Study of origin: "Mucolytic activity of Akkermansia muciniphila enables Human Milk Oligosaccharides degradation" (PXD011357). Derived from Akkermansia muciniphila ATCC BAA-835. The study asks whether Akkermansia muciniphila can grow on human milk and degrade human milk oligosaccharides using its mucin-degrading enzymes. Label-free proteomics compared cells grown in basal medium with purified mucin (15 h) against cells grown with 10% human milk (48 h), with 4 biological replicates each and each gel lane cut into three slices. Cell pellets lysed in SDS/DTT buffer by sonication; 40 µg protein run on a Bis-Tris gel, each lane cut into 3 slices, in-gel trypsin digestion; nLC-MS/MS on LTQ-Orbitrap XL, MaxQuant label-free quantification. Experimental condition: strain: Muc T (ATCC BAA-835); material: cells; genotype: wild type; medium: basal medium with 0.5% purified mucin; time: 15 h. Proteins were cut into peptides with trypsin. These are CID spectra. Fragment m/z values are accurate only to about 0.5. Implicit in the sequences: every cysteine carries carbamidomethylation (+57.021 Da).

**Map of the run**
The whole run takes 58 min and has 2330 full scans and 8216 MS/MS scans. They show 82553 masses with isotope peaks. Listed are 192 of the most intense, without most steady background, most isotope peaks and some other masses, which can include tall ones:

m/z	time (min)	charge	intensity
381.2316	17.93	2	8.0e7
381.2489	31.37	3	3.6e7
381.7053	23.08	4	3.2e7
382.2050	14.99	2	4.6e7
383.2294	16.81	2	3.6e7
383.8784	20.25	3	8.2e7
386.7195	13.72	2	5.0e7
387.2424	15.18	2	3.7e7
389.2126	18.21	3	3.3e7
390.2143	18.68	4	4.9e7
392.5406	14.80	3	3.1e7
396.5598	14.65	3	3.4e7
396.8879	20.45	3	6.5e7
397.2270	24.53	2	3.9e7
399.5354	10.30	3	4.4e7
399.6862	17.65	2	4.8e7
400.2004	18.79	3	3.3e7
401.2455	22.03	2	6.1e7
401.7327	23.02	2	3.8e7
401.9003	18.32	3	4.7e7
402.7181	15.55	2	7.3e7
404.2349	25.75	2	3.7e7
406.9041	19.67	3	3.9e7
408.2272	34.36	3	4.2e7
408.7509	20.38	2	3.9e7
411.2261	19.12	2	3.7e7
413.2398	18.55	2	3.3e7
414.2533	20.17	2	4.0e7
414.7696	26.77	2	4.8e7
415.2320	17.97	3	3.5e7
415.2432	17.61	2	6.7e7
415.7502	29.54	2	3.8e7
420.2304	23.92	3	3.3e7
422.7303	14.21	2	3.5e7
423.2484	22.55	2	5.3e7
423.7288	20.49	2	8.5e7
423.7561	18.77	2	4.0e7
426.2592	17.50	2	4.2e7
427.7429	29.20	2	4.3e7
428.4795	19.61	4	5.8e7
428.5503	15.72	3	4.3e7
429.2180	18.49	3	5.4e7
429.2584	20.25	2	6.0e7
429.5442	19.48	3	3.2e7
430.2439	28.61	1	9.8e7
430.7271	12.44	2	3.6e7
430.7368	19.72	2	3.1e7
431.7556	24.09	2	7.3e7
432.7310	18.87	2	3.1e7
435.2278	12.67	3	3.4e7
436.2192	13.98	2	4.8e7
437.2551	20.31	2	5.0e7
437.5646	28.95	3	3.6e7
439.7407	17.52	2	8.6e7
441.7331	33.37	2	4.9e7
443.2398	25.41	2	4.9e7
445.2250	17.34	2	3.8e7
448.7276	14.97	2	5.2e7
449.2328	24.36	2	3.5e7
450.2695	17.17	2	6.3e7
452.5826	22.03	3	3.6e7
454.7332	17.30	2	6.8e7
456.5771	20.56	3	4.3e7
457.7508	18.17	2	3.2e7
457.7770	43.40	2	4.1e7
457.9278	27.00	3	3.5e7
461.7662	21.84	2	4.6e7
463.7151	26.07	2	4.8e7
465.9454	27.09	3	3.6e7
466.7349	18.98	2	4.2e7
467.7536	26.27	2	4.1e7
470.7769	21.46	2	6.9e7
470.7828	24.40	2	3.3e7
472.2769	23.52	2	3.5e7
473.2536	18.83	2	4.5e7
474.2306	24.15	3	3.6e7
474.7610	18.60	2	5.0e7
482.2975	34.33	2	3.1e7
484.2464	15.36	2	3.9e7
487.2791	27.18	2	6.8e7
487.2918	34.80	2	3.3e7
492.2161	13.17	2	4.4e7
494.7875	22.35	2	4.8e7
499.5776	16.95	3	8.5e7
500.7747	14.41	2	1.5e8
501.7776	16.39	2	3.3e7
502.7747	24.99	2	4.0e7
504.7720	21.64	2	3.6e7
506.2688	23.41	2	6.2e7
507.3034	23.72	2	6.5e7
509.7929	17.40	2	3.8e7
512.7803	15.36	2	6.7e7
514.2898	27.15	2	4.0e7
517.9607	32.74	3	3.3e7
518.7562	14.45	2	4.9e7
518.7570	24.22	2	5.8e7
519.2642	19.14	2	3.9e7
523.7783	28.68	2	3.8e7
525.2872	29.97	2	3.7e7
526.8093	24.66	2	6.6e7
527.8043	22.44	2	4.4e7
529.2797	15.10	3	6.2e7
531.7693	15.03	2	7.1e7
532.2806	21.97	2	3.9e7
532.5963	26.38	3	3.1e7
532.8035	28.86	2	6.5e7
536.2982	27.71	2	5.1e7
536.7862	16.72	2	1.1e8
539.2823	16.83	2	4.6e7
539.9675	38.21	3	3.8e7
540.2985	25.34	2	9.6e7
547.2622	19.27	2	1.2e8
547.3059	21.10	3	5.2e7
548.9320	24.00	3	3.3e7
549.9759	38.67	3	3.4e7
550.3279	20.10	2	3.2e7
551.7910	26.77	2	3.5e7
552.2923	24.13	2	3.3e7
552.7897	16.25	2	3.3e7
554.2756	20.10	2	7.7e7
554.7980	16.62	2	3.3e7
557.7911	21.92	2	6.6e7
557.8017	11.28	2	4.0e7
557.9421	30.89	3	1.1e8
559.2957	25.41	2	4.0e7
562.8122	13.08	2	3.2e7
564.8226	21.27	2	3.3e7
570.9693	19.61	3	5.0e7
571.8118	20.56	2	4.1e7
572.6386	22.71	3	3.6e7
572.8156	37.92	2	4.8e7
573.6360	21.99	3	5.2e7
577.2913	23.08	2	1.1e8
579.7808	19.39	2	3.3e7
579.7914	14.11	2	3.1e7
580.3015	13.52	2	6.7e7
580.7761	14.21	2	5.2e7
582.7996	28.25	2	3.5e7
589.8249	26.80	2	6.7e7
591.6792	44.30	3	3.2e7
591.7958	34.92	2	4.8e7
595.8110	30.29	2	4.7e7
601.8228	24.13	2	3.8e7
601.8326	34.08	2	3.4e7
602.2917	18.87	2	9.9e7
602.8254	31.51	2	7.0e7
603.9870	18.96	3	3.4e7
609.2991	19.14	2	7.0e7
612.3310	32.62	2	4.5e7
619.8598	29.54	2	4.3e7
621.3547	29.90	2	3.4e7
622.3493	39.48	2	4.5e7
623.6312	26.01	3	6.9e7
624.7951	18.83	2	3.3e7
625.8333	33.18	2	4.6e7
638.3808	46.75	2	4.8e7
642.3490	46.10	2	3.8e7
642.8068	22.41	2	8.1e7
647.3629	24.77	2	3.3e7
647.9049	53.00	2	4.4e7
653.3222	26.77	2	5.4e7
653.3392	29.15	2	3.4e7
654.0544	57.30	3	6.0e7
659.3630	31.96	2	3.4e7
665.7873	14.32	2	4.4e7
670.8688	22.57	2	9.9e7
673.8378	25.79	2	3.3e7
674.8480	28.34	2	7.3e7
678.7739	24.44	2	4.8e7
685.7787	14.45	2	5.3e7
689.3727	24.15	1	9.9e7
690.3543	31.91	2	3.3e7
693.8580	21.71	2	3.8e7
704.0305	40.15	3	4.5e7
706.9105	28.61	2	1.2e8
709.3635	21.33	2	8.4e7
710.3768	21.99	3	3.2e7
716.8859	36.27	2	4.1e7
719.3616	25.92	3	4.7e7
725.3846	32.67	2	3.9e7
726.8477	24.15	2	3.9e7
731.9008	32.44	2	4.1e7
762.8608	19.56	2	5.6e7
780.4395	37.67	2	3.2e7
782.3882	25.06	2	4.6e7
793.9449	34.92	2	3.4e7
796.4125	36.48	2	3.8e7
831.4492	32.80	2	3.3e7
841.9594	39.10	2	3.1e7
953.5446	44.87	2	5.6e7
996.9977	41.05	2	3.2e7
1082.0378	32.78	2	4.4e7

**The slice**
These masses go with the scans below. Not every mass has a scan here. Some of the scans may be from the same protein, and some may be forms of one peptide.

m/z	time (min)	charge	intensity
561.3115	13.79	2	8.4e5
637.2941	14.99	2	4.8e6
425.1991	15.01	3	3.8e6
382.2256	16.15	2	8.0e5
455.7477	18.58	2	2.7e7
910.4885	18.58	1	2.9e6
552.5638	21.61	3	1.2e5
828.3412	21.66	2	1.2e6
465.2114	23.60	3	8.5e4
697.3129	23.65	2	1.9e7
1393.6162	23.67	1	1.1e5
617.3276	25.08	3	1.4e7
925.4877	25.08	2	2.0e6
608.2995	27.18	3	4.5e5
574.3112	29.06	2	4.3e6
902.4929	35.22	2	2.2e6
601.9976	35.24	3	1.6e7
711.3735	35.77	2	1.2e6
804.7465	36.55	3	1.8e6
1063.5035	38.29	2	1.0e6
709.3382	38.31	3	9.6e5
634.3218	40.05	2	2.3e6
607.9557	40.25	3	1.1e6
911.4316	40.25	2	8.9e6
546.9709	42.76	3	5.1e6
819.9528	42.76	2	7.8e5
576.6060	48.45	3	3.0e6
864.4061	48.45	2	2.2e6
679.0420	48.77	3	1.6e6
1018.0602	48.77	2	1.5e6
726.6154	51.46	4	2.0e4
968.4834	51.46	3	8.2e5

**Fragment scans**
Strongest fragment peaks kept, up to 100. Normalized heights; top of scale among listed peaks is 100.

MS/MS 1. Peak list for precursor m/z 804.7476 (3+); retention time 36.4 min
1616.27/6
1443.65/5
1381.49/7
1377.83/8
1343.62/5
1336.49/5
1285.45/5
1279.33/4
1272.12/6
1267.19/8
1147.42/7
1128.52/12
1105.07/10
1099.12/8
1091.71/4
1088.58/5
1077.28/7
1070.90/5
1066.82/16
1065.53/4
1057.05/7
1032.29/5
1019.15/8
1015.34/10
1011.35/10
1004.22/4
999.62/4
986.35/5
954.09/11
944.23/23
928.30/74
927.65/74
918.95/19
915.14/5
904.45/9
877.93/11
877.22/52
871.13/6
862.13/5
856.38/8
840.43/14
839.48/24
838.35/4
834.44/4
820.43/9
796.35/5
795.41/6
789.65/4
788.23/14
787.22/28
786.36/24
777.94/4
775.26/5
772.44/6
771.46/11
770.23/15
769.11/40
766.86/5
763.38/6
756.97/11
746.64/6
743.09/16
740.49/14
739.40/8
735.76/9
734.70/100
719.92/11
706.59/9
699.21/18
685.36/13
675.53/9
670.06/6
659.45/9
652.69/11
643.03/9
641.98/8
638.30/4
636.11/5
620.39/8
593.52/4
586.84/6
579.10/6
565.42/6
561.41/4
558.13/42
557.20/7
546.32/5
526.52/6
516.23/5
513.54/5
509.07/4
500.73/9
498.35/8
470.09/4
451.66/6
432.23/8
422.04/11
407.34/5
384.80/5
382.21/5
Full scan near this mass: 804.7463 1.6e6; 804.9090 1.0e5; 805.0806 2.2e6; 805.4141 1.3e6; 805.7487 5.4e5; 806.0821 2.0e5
Ion assignments: 558.13 is y5, 643.03 is b11^2, 659.45 is y6, 685.36 is b6, 699.21 is b12^2, 734.70 is y14^2 or b13^2, 763.38 is b14^2, 877.22 is b16^2, 918.95 is b17-18^2, 928.30 is b17^2, 944.23 is b8 or y9, 1015.34 is y10, 1105.07 is b20^2, 1128.52 is y11
Leading candidate: THYVPSQMQLVIAGDITPEQGK
Probability: 0.99
Also possible: nothing close
Protein: Peptidase M16 domain protein (Amuc_0576, B2UPD6)

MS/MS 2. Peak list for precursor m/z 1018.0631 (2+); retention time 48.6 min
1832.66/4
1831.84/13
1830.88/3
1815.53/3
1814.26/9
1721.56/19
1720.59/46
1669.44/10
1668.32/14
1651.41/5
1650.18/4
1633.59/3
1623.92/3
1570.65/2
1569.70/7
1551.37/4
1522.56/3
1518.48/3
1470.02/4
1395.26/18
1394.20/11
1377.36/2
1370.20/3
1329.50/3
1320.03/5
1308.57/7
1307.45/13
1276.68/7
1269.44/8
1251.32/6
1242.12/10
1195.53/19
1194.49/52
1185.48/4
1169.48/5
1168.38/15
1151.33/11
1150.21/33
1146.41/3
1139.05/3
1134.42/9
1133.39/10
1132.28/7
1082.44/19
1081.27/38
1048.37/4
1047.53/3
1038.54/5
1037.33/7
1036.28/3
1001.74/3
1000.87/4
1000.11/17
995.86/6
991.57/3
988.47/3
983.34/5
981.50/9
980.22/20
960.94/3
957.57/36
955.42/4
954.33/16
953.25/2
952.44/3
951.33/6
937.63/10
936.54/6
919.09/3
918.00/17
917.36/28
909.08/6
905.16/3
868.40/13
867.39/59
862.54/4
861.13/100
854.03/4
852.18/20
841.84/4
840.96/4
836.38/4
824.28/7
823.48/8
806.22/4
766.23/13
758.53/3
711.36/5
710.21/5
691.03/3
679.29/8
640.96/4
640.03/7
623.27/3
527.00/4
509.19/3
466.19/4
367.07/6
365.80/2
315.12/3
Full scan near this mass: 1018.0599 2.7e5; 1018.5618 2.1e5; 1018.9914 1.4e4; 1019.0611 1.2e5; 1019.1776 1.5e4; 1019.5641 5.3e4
Ion assignments: 315.12 is b3, 367.07 is y3, 466.19 is y4, 623.27 is b6-18, 679.29 is y6, 710.21 is b7-18, 766.23 is y7, 861.13 is y16^2, 867.39 is y8, 868.40 is y8 13C, 917.36 is y17^2, 954.33 is b9, 955.42 is b9 13C, 960.94 is y18^2, 980.22 is y9, 1037.33 is b10-18, 1081.27 is y10, 1082.44 is y10 13C, 1168.38 is b11, 1169.48 is b11 13C, 1194.49 is y11, 1195.53 is y11 13C, 1269.44 is b12, 1307.45 is y12, 1308.57 is y12 13C, 1522.56 is y14, 1569.70 is b15, 1570.65 is b15 13C, 1623.92 is y15, 1720.59 is y16, 1721.56 is y16 13C, 1831.84 is b17, 1832.66 is b17 13C
Leading candidate: NSLPTQSILTITSNVVYGK
Probability: 0.99
Also possible: nothing close
Protein: Formate acetyltransferase (Amuc_1543, B2ULH7)

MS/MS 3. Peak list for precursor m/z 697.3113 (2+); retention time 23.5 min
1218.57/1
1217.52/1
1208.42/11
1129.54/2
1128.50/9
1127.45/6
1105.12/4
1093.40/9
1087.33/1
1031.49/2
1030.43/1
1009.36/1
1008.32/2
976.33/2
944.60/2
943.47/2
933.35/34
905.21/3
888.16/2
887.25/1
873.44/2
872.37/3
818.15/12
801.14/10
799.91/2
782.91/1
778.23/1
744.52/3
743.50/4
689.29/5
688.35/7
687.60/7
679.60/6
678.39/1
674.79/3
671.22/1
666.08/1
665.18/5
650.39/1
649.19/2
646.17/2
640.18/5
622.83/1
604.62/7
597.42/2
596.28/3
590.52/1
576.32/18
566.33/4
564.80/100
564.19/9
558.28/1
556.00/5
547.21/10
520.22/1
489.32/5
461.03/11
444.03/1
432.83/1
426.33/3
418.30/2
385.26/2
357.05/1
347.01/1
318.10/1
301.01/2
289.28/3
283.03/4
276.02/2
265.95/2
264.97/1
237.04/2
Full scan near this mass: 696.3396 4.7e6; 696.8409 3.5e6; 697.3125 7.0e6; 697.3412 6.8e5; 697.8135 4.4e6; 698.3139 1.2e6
Ion assignments: 283.03 is b3-18, 301.01 is b3, 461.03 is b4, 547.21 is y10^2, 576.32 is y6, 604.62 is y11^2, 640.18 is y12^2, 688.35 is prec-18^2, 801.14 is b7-17, 818.15 is b7, 905.21 is b8, 933.35 is y9, 976.33 is b9, 1093.40 is y10, 1208.42 is y11
Leading candidate: NADCPFISAEGGR
Probability: 0.99
Also possible: nothing close
Protein: Peptidase M16 domain protein (Amuc_0576, B2UPD6)

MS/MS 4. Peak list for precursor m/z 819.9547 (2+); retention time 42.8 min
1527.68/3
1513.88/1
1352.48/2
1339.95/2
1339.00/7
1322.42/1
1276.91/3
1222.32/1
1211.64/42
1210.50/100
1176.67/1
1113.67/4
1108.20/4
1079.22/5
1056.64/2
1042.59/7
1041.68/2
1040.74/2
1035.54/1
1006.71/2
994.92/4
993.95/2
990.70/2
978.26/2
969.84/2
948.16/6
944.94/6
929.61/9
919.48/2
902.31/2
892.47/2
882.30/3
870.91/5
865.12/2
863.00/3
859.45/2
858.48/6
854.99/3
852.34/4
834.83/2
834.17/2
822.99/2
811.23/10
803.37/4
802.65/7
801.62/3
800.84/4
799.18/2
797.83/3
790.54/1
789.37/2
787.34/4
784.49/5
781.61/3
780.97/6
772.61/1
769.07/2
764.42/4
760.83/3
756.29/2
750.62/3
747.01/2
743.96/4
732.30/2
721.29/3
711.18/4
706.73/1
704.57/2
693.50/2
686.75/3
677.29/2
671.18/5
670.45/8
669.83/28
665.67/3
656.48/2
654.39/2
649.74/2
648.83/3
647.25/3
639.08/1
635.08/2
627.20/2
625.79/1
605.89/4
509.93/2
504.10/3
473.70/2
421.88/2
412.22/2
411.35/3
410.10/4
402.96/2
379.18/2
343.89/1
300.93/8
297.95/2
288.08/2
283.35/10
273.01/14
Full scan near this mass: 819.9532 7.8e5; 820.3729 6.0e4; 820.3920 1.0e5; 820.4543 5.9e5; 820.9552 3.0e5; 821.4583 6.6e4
Ion assignments: 273.01 is a2, 283.35 is b2-18, 300.93 is b2, 605.89 is y11^2, 669.83 is y12^2, 693.50 is b6-17, 764.42 is b7-17, 787.34 is y6, 811.23 is prec-18^2, 852.34 is b8, 858.48 is y7, 859.45 is y7 13C, 929.61 is y8, 1042.59 is y9, 1113.67 is y10, 1210.50 is y11, 1211.64 is y11 13C
Leading candidate: NWKPALAAIEQELR
Probability: 0.99
Also possible: nothing close
Protein: Peptidase M16 domain protein (Amuc_0576, B2UPD6)

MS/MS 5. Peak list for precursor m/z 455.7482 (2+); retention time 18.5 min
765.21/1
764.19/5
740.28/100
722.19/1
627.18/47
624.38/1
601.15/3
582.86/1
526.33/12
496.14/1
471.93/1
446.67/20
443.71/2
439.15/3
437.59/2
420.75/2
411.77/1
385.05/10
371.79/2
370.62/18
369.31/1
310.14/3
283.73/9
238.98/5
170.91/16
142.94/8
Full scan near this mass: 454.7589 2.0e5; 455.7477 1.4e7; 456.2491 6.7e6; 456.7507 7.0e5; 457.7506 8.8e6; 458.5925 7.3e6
Ion assignments: 142.94 is a2, 170.91 is b2, 310.14 is y2, 370.62 is y6^2, 385.05 is b4, 439.15 is y3, 446.67 is prec-18^2, 526.33 is y4, 601.15 is b6, 627.18 is y5, 740.28 is y6, 764.19 is b7, 765.21 is b7 13C
Leading candidate: GIITSEYK
Probability: 0.99
Also possible: nothing close
Protein: Peptidase M16 domain protein (Amuc_0576, B2UPD6)

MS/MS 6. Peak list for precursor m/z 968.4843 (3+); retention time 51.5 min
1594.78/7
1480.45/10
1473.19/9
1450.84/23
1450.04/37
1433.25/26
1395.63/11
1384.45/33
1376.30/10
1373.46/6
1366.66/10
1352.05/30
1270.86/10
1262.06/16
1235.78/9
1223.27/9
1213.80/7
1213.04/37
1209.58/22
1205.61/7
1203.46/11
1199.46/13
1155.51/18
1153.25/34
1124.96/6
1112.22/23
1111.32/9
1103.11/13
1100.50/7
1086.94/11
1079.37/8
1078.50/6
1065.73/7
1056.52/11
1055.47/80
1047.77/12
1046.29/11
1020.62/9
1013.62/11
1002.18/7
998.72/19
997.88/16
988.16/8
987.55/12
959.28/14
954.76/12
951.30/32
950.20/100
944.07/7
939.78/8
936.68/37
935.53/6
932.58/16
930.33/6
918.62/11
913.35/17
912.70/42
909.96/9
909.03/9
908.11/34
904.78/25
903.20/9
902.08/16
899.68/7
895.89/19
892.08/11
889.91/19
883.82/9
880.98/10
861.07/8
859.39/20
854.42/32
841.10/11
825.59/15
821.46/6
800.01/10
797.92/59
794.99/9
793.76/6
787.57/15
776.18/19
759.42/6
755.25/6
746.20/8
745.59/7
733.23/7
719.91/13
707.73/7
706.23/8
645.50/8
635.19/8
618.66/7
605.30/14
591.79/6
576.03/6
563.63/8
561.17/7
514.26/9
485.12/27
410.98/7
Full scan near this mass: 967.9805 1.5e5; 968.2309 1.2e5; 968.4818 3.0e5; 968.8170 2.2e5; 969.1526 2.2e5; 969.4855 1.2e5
Ion assignments: 514.26 is y9^2, 561.17 is y4, 889.91 is b16^2, 902.08 is y24^3, 912.70 is y16^2, 987.55 is b18^2, 997.88 is y18^2, 1055.47 is y19^2, 1079.37 is b10, 1086.94 is b20^2, 1112.22 is y20^2, 1155.51 is y21^2, 1213.04 is y22^2, 1270.86 is y23^2, 1352.05 is y24^2, 1395.63 is y25^2
Leading candidate: LSYDDSLDGISYTFSIVPQALGKEER
Probability: 0.99
Also possible: nothing close
Protein: Formate acetyltransferase (Amuc_1543, B2ULH7)

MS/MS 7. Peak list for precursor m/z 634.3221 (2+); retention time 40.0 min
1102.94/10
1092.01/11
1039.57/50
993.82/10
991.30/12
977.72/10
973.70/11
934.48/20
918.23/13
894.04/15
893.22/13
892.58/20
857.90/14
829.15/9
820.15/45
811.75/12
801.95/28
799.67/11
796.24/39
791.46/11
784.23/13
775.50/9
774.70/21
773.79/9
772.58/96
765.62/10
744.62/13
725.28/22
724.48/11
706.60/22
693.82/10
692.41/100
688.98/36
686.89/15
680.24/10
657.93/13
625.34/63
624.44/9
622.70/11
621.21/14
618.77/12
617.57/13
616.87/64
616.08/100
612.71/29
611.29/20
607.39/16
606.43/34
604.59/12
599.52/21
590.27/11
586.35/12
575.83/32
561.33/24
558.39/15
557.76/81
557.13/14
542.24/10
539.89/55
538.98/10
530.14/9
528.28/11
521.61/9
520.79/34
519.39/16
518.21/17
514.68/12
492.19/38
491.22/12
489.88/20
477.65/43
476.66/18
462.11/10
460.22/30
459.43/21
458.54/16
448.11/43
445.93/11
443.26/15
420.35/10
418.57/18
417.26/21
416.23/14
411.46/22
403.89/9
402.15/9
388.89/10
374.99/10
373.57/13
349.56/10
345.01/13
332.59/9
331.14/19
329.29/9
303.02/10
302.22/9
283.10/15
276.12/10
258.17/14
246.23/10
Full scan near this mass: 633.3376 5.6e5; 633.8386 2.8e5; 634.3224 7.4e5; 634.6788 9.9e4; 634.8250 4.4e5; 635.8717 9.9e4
Ion assignments: 276.12 is y2, 448.11 is y4, 561.33 is y5, 625.34 is prec-18^2, 692.41 is y6, 820.15 is b7, 892.58 is y8, 1039.57 is y9
Leading candidate: EVFSIMLDGTR
Probability: 0.98
Also possible: nothing close
Protein: Peptidase M16 domain protein (Amuc_0576, B2UPD6)

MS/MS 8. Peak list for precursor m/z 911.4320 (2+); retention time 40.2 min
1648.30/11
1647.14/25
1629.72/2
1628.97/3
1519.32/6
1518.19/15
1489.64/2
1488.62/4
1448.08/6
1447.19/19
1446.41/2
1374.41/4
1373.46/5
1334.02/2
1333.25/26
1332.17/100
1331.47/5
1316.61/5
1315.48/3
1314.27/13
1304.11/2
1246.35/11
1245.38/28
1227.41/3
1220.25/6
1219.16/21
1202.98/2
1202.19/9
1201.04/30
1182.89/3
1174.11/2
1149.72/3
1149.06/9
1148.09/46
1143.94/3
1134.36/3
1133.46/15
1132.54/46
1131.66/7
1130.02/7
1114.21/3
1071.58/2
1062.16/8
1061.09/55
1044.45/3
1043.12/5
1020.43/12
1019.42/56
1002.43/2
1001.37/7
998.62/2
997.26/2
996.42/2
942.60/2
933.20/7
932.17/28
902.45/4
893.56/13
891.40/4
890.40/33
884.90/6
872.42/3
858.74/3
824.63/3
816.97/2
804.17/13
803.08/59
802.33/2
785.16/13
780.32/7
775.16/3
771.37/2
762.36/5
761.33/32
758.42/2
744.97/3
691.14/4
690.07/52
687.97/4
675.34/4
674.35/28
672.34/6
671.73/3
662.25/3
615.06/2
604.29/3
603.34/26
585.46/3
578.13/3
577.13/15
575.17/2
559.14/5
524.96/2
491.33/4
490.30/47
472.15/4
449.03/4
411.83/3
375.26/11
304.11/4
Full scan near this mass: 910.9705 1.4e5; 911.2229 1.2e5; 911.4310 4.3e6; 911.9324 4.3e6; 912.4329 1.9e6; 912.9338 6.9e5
Ion assignments: 304.11 is y2, 375.26 is y3, 449.03 is b4, 490.30 is y4, 491.33 is y4 13C, 559.14 is b6-18, 577.13 is b6, 578.13 is b6 13C, 603.34 is y5, 604.29 is y5 13C, 674.35 is y6, 675.34 is y6 13C, 690.07 is b7, 691.14 is b7 13C, 761.33 is y7, 762.36 is y7 13C, 775.16 is a8, 780.32 is y15^2, 785.16 is b8-18, 803.08 is b8, 804.17 is b8 13C, 890.40 is y8, 891.40 is y8 13C, 932.17 is b9, 933.20 is b9 13C, 1001.37 is y9-18, 1002.43 is y9-18 13C, 1019.42 is y9, 1020.43 is y9 13C, 1043.12 is b10-18, 1061.09 is b10, 1062.16 is b10 13C, 1114.21 is y10-18, 1132.54 is y10, 1133.46 is y10 13C, 1148.09 is b11, 1149.06 is b11 13C, 1219.16 is b12, 1220.25 is b12 13C, 1227.41 is y11-18, 1245.38 is y11, 1246.35 is y11 13C, 1314.27 is b13-18, 1316.61 is y12, 1332.17 is b13, 1333.25 is b13 13C, 1373.46 is y13, 1374.41 is y13 13C, 1447.19 is b14, 1448.08 is b14 13C, 1488.62 is y14, 1489.64 is y14 13C
Leading candidate: DFADGALLEESAIDAER
Probability: 0.99
Also possible: nothing close
Protein: Peptidase M16 domain protein (Amuc_0576, B2UPD6)

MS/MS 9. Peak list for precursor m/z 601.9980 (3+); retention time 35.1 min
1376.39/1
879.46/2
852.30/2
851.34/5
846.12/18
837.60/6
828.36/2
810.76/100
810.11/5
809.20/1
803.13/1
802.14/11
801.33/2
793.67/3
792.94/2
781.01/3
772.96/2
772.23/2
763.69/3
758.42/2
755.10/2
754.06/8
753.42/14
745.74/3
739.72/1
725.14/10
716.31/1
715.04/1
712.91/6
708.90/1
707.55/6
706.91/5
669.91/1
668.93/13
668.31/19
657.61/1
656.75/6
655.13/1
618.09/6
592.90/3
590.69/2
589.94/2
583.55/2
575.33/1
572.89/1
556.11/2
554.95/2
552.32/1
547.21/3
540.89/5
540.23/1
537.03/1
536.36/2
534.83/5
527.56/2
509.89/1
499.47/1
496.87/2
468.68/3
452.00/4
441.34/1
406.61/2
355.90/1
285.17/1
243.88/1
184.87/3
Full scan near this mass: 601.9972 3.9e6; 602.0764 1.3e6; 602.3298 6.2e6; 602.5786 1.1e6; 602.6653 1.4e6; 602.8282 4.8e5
Ion assignments: 536.36 is y9^2, 540.89 is y14^3, 618.09 is y10^2, 668.31 is y11^2, 707.55 is b13-18^2, 725.14 is y12^2, 753.42 is y13^2, 781.01 is b14^2, 810.76 is y14^2, 846.12 is y15^2
Leading candidate: LANGLTYFIRPNAEPK
Probability: 0.99
Also possible: nothing close
Protein: Peptidase M16 domain protein (Amuc_0576, B2UPD6)

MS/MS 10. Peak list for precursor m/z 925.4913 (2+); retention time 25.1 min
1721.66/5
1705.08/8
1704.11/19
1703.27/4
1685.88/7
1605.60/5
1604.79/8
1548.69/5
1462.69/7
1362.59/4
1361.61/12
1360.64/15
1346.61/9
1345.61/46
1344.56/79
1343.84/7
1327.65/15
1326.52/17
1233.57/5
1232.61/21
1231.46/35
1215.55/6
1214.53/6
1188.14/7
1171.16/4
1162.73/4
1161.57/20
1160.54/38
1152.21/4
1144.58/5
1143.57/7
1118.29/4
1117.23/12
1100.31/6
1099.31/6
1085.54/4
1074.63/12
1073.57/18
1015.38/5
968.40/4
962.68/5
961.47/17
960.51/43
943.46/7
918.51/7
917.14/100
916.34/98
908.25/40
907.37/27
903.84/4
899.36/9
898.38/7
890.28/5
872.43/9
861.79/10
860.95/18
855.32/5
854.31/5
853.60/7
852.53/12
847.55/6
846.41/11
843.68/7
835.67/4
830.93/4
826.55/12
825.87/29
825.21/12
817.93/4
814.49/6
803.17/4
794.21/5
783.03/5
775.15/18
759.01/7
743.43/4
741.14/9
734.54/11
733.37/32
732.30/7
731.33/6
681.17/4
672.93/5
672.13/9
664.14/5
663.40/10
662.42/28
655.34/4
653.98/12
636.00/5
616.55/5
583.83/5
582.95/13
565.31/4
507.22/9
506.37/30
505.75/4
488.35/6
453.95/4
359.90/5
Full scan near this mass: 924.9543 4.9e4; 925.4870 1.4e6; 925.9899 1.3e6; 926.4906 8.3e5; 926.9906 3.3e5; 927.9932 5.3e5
Ion assignments: 488.35 is y4-18, 506.37 is y4, 507.22 is y4 13C, 662.42 is y5, 663.40 is y5 13C, 672.13 is b7-18, 731.33 is y13^2, 733.37 is y6, 734.54 is y6 13C, 775.15 is y14^2, 825.87 is y15^2, 846.41 is y7, 847.55 is y7 13C, 860.95 is y16^2, 872.43 is b9-18, 890.28 is b9, 916.34 is prec-18^2, 943.46 is y8-17, 960.51 is y8, 961.47 is y8 13C, 1073.57 is y9, 1074.63 is y9 13C, 1099.31 is b11-18, 1117.23 is b11, 1118.29 is b11 13C, 1143.57 is y10-17, 1144.58 is y10-17 13C, 1160.54 is y10, 1161.57 is y10 13C, 1231.46 is y11, 1232.61 is y11 13C, 1326.52 is b13-18, 1344.56 is b13, 1345.61 is b13 13C, 1360.64 is y12, 1361.61 is y12 13C, 1548.69 is y14, 1604.79 is b15, 1605.60 is b15 13C, 1685.88 is b16-18
Leading candidate: EATSTEASINIARPYVK
Probability: 0.99
Also possible: nothing close
Protein: Peptidase M16 domain protein (Amuc_0576, B2UPD6)

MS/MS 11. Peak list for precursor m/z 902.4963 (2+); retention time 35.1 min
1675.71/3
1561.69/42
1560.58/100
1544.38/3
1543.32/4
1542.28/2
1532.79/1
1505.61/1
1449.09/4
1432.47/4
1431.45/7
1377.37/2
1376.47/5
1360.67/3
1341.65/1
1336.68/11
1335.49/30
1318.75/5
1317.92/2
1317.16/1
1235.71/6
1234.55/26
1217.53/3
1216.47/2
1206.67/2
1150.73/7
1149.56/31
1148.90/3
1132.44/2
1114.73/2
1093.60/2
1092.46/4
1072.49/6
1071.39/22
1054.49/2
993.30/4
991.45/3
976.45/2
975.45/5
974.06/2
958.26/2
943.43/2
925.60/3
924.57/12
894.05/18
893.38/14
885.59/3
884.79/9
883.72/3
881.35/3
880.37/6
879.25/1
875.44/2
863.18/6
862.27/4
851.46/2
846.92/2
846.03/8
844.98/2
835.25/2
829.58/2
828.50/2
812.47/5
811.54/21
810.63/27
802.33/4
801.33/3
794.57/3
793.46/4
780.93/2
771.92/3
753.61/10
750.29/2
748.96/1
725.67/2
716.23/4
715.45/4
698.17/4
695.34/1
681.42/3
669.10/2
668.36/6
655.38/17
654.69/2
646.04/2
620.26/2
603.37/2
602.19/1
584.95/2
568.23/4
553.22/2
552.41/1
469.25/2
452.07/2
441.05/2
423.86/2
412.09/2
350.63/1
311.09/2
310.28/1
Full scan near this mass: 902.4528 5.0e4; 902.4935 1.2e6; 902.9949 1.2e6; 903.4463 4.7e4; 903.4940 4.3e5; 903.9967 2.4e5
The same neutral mass as scan 9, in a different charge state and at about the same time. Shared peaks include that scan's y11^2, y13^2, y14^2 and y15^2.
Ion assignments: 441.05 is a5, 452.07 is b5-17, 655.38 is y6, 668.36 is y11^2, 715.45 is b7-18, 716.23 is b7-17, 753.61 is y13^2, 793.46 is y7-18, 794.57 is y7-18 13C, 810.63 is y14^2, 846.03 is y15^2, 862.27 is b8-18, 880.37 is b8, 881.35 is b8 13C, 893.38 is prec-18^2, 924.57 is y8, 925.60 is y8 13C, 975.45 is b9-18, 993.30 is b9, 1071.39 is y9, 1072.49 is y9 13C, 1132.44 is b10-17, 1149.56 is b10, 1150.73 is b10 13C, 1217.53 is y10-17, 1234.55 is y10, 1235.71 is y10 13C, 1335.49 is y11, 1336.68 is y11 13C, 1360.67 is b12, 1560.58 is b14, 1561.69 is b14 13C
Leading candidate: LANGLTYFIRPNAEPK
Probability: 0.99
Also possible: nothing close
Protein: Peptidase M16 domain protein (Amuc_0576, B2UPD6)

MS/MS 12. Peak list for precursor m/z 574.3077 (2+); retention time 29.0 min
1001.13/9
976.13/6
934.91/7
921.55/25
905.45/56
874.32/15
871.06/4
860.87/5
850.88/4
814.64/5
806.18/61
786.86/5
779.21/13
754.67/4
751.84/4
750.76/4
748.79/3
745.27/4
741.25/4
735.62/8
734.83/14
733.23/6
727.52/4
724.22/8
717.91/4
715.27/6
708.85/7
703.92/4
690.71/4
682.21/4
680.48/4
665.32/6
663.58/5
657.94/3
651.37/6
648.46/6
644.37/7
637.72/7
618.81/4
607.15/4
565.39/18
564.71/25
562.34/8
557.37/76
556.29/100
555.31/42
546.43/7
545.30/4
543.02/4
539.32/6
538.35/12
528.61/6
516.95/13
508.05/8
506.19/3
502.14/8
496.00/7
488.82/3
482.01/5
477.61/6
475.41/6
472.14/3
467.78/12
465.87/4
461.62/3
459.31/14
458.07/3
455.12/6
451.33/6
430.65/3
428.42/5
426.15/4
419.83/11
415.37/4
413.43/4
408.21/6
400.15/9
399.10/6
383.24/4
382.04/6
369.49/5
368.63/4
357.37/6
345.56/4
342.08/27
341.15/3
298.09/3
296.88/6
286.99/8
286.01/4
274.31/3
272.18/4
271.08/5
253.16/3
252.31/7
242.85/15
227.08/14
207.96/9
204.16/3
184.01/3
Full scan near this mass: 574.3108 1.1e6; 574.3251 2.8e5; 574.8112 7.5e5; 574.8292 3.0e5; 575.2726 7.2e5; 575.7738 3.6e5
Ion assignments: 242.85 is b3, 342.08 is b4, 482.01 is b6-18, 508.05 is y11-18^2, 516.95 is y5 or y11^2, 565.39 is prec-18^2, 806.18 is y8, 905.45 is y9, 1001.13 is b11
Leading candidate: NGAVASMLSVAK
Probability: 0.75
Also possible: nothing close
Protein: Formate acetyltransferase (Amuc_1543, B2ULH7), if the peptide is right

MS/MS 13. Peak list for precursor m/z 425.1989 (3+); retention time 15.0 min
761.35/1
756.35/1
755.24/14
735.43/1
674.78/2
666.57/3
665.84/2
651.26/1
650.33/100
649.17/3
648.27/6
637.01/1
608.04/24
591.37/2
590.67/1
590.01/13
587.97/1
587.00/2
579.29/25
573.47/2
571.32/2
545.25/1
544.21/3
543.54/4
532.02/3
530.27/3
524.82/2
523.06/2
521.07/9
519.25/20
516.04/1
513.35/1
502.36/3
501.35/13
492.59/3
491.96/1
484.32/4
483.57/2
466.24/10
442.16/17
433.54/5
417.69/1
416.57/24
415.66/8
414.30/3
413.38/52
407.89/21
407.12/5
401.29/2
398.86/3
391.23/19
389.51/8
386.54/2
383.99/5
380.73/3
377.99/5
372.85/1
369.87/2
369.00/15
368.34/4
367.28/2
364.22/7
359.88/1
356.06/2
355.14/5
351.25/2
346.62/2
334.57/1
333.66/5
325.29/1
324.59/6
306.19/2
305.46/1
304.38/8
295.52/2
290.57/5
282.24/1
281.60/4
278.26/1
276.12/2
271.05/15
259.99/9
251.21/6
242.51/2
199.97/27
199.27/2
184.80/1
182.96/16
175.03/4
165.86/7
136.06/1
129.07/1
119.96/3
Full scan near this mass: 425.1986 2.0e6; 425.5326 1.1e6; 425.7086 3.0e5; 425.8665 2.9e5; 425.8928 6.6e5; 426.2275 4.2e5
Ion assignments: 119.96 is imm(F), 175.03 is y1, 259.99 is y4^2, 304.38 is b5^2, 333.66 is y5^2, 391.23 is y3, 442.16 is b7^2, 492.59 is b8^2, 519.25 is y4, 521.07 is b4, 608.04 is b5, 755.24 is b6, 756.35 is b6 13C
Leading candidate: KDNYSFQTDR
Probability: 0.99
Also possible: nothing close
Protein: Peptidase M16 domain protein (Amuc_0576, B2UPD6)

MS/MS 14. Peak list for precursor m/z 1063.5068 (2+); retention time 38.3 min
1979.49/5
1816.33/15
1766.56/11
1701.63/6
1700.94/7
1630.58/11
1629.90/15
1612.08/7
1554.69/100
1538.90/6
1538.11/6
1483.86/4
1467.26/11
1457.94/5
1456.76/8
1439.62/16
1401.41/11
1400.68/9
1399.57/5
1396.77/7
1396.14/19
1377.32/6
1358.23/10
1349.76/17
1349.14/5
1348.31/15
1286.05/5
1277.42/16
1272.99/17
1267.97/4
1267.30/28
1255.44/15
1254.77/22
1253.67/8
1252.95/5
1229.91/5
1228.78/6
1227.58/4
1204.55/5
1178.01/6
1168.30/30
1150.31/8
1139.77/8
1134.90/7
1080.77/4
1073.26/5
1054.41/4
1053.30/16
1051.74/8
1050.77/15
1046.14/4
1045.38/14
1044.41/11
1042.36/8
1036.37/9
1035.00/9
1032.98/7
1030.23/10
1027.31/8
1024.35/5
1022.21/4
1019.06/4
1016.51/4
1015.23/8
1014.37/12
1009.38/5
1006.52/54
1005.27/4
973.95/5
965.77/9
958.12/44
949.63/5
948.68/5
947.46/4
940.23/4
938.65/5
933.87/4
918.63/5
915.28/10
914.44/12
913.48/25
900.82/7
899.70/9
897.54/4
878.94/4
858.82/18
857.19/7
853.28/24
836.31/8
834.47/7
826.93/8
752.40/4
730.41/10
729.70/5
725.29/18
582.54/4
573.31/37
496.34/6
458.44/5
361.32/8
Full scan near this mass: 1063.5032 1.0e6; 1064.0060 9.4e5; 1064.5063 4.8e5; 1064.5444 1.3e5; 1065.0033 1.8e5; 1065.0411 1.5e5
Ion assignments: 725.29 is y6 or y13-18^2, 730.41 is b7, 836.31 is y7-17, 853.28 is y7, 958.12 is b9, 1036.37 is y9-17, 1053.30 is y9, 1073.26 is b10, 1150.31 is y10-18, 1168.30 is y10, 1255.44 is b12-18, 1267.30 is y11, 1401.41 is b13, 1467.26 is y13, 1630.58 is b15, 1701.63 is b16, 1766.56 is y16, 1979.49 is b18
Leading candidate: MDIVEAAEVDSIQTQADYK
Probability: 0.99
Also possible: nothing close
Protein: Peptidase M16 domain protein (Amuc_0576, B2UPD6)

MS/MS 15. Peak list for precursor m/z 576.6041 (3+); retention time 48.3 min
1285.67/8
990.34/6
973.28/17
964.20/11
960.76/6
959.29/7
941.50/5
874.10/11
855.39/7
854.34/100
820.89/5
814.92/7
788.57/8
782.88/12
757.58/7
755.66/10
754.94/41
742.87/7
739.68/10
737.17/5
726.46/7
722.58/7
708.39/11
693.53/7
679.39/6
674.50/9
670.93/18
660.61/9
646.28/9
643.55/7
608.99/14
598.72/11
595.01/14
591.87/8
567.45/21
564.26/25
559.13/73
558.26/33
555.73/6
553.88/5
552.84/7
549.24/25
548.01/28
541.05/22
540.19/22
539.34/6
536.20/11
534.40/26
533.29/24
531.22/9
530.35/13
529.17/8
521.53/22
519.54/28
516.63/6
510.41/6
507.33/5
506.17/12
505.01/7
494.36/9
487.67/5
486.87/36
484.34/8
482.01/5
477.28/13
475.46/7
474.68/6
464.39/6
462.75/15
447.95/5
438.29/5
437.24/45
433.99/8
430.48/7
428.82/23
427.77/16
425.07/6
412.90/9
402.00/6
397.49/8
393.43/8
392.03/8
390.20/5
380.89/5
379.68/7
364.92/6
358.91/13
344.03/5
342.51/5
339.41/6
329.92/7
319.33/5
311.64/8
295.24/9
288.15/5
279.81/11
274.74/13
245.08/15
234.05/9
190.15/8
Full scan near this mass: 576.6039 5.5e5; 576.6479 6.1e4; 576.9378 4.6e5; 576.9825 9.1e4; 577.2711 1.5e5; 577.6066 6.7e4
Ion assignments: 329.92 is b3, 425.07 is b4-18, 427.77 is y7^2, 428.82 is b8-18^2, 437.24 is b8^2, 484.34 is y8^2, 486.87 is b9^2, 536.20 is y4-18, 737.17 is y6-18, 754.94 is y6, 814.92 is y14^2, 854.34 is y7, 855.39 is y7 13C, 874.10 is b8, 973.28 is b9
Leading candidate: VDDIACSLVSNFMEK
Probability: 0.99
Also possible: nothing close
Protein: Formate acetyltransferase (Amuc_1543, B2ULH7)

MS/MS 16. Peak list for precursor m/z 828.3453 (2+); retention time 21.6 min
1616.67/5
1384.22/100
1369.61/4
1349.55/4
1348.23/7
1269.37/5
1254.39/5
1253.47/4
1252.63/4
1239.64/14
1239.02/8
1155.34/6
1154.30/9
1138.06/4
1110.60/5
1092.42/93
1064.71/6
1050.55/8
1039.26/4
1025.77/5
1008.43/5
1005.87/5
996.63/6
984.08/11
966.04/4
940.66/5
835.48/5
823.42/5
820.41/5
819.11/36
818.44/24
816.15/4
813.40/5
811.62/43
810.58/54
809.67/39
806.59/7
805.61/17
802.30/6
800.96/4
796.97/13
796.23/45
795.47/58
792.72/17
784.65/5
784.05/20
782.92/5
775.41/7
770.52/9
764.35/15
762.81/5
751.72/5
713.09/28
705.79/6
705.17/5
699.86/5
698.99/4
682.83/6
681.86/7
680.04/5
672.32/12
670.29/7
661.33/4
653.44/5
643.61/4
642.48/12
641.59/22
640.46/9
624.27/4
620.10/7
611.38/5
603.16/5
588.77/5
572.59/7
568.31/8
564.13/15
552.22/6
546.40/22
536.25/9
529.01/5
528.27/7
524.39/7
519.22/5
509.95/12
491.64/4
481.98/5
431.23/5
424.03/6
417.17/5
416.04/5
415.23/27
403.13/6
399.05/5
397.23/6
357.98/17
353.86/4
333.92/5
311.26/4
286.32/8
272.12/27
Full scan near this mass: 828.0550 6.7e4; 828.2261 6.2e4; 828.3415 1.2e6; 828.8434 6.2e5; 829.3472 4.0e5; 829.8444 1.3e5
Ion assignments: 272.12 is y2, 399.05 is b4-18, 536.25 is a5, 546.40 is b5-18 or y9^2, 564.13 is b5, 661.33 is b6, 672.32 is y6, 713.09 is y12^2, 818.44 is y7-17, 819.11 is prec-18^2, 835.48 is y7, 1092.42 is y9, 1239.64 is y10, 1269.37 is b11, 1384.22 is b12
Leading candidate: TEGEFPCYGNNDPR
Probability: 0.99
Also possible: nothing close
Protein: Formate acetyltransferase (Amuc_1543, B2ULH7)

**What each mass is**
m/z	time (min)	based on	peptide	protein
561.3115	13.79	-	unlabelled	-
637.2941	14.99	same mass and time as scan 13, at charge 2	KDNYSFQTDR	Peptidase M16 domain protein (B2UPD6)
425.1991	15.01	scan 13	KDNYSFQTDR	Peptidase M16 domain protein (B2UPD6)
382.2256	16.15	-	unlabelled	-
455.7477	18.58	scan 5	GIITSEYK	Peptidase M16 domain protein (B2UPD6)
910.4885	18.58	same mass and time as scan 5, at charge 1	GIITSEYK	Peptidase M16 domain protein (B2UPD6)
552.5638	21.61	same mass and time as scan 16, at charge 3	TEGEFPCYGNNDPR	Formate acetyltransferase (B2ULH7)
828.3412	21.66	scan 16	TEGEFPCYGNNDPR	Formate acetyltransferase (B2ULH7)
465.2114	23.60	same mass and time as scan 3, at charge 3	NADCPFISAEGGR	Peptidase M16 domain protein (B2UPD6)
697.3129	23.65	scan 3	NADCPFISAEGGR	Peptidase M16 domain protein (B2UPD6)
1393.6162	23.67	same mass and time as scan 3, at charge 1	NADCPFISAEGGR	Peptidase M16 domain protein (B2UPD6)
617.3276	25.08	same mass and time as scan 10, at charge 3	EATSTEASINIARPYVK	Peptidase M16 domain protein (B2UPD6)
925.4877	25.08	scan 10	EATSTEASINIARPYVK	Peptidase M16 domain protein (B2UPD6)
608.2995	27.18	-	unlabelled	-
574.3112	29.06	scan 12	NGAVASMLSVAK (uncertain)	Formate acetyltransferase (B2ULH7), if the peptide is right
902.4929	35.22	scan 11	LANGLTYFIRPNAEPK	Peptidase M16 domain protein (B2UPD6)
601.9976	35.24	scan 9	LANGLTYFIRPNAEPK	Peptidase M16 domain protein (B2UPD6)
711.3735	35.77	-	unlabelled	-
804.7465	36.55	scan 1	THYVPSQMQLVIAGDITPEQGK	Peptidase M16 domain protein (B2UPD6)
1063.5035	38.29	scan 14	MDIVEAAEVDSIQTQADYK	Peptidase M16 domain protein (B2UPD6)
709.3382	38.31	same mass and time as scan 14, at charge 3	MDIVEAAEVDSIQTQADYK	Peptidase M16 domain protein (B2UPD6)
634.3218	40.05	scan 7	EVFSIMLDGTR	Peptidase M16 domain protein (B2UPD6)
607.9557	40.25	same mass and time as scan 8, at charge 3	DFADGALLEESAIDAER	Peptidase M16 domain protein (B2UPD6)
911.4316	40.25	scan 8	DFADGALLEESAIDAER	Peptidase M16 domain protein (B2UPD6)
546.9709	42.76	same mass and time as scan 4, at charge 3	NWKPALAAIEQELR	Peptidase M16 domain protein (B2UPD6)
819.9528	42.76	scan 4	NWKPALAAIEQELR	Peptidase M16 domain protein (B2UPD6)
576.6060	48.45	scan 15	VDDIACSLVSNFMEK	Formate acetyltransferase (B2ULH7)
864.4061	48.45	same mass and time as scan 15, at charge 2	VDDIACSLVSNFMEK	Formate acetyltransferase (B2ULH7)
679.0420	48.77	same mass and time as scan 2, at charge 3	NSLPTQSILTITSNVVYGK	Formate acetyltransferase (B2ULH7)
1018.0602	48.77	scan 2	NSLPTQSILTITSNVVYGK	Formate acetyltransferase (B2ULH7)
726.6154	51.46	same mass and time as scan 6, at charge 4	LSYDDSLDGISYTFSIVPQALGKEER	Formate acetyltransferase (B2ULH7)
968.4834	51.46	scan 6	LSYDDSLDGISYTFSIVPQALGKEER	Formate acetyltransferase (B2ULH7)

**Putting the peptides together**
- Scans 1, 3, 4, 5, 7, 8, 9, 10, 11, 13 and 14: 10 peptides of Peptidase M16 domain protein (Amuc_0576, B2UPD6). These scans cover residues 19-34, 124-148, 160-170, 197-218, 230-239, 257-273 and 304-349 of its 1442 residues.
- Scans 2, 6, 15 and 16: 4 peptides of Formate acetyltransferase (Amuc_1543, B2ULH7). These scans cover residues 561-589, 598-616 and 656-681 of its 755 residues. Scan 12 may belong here too.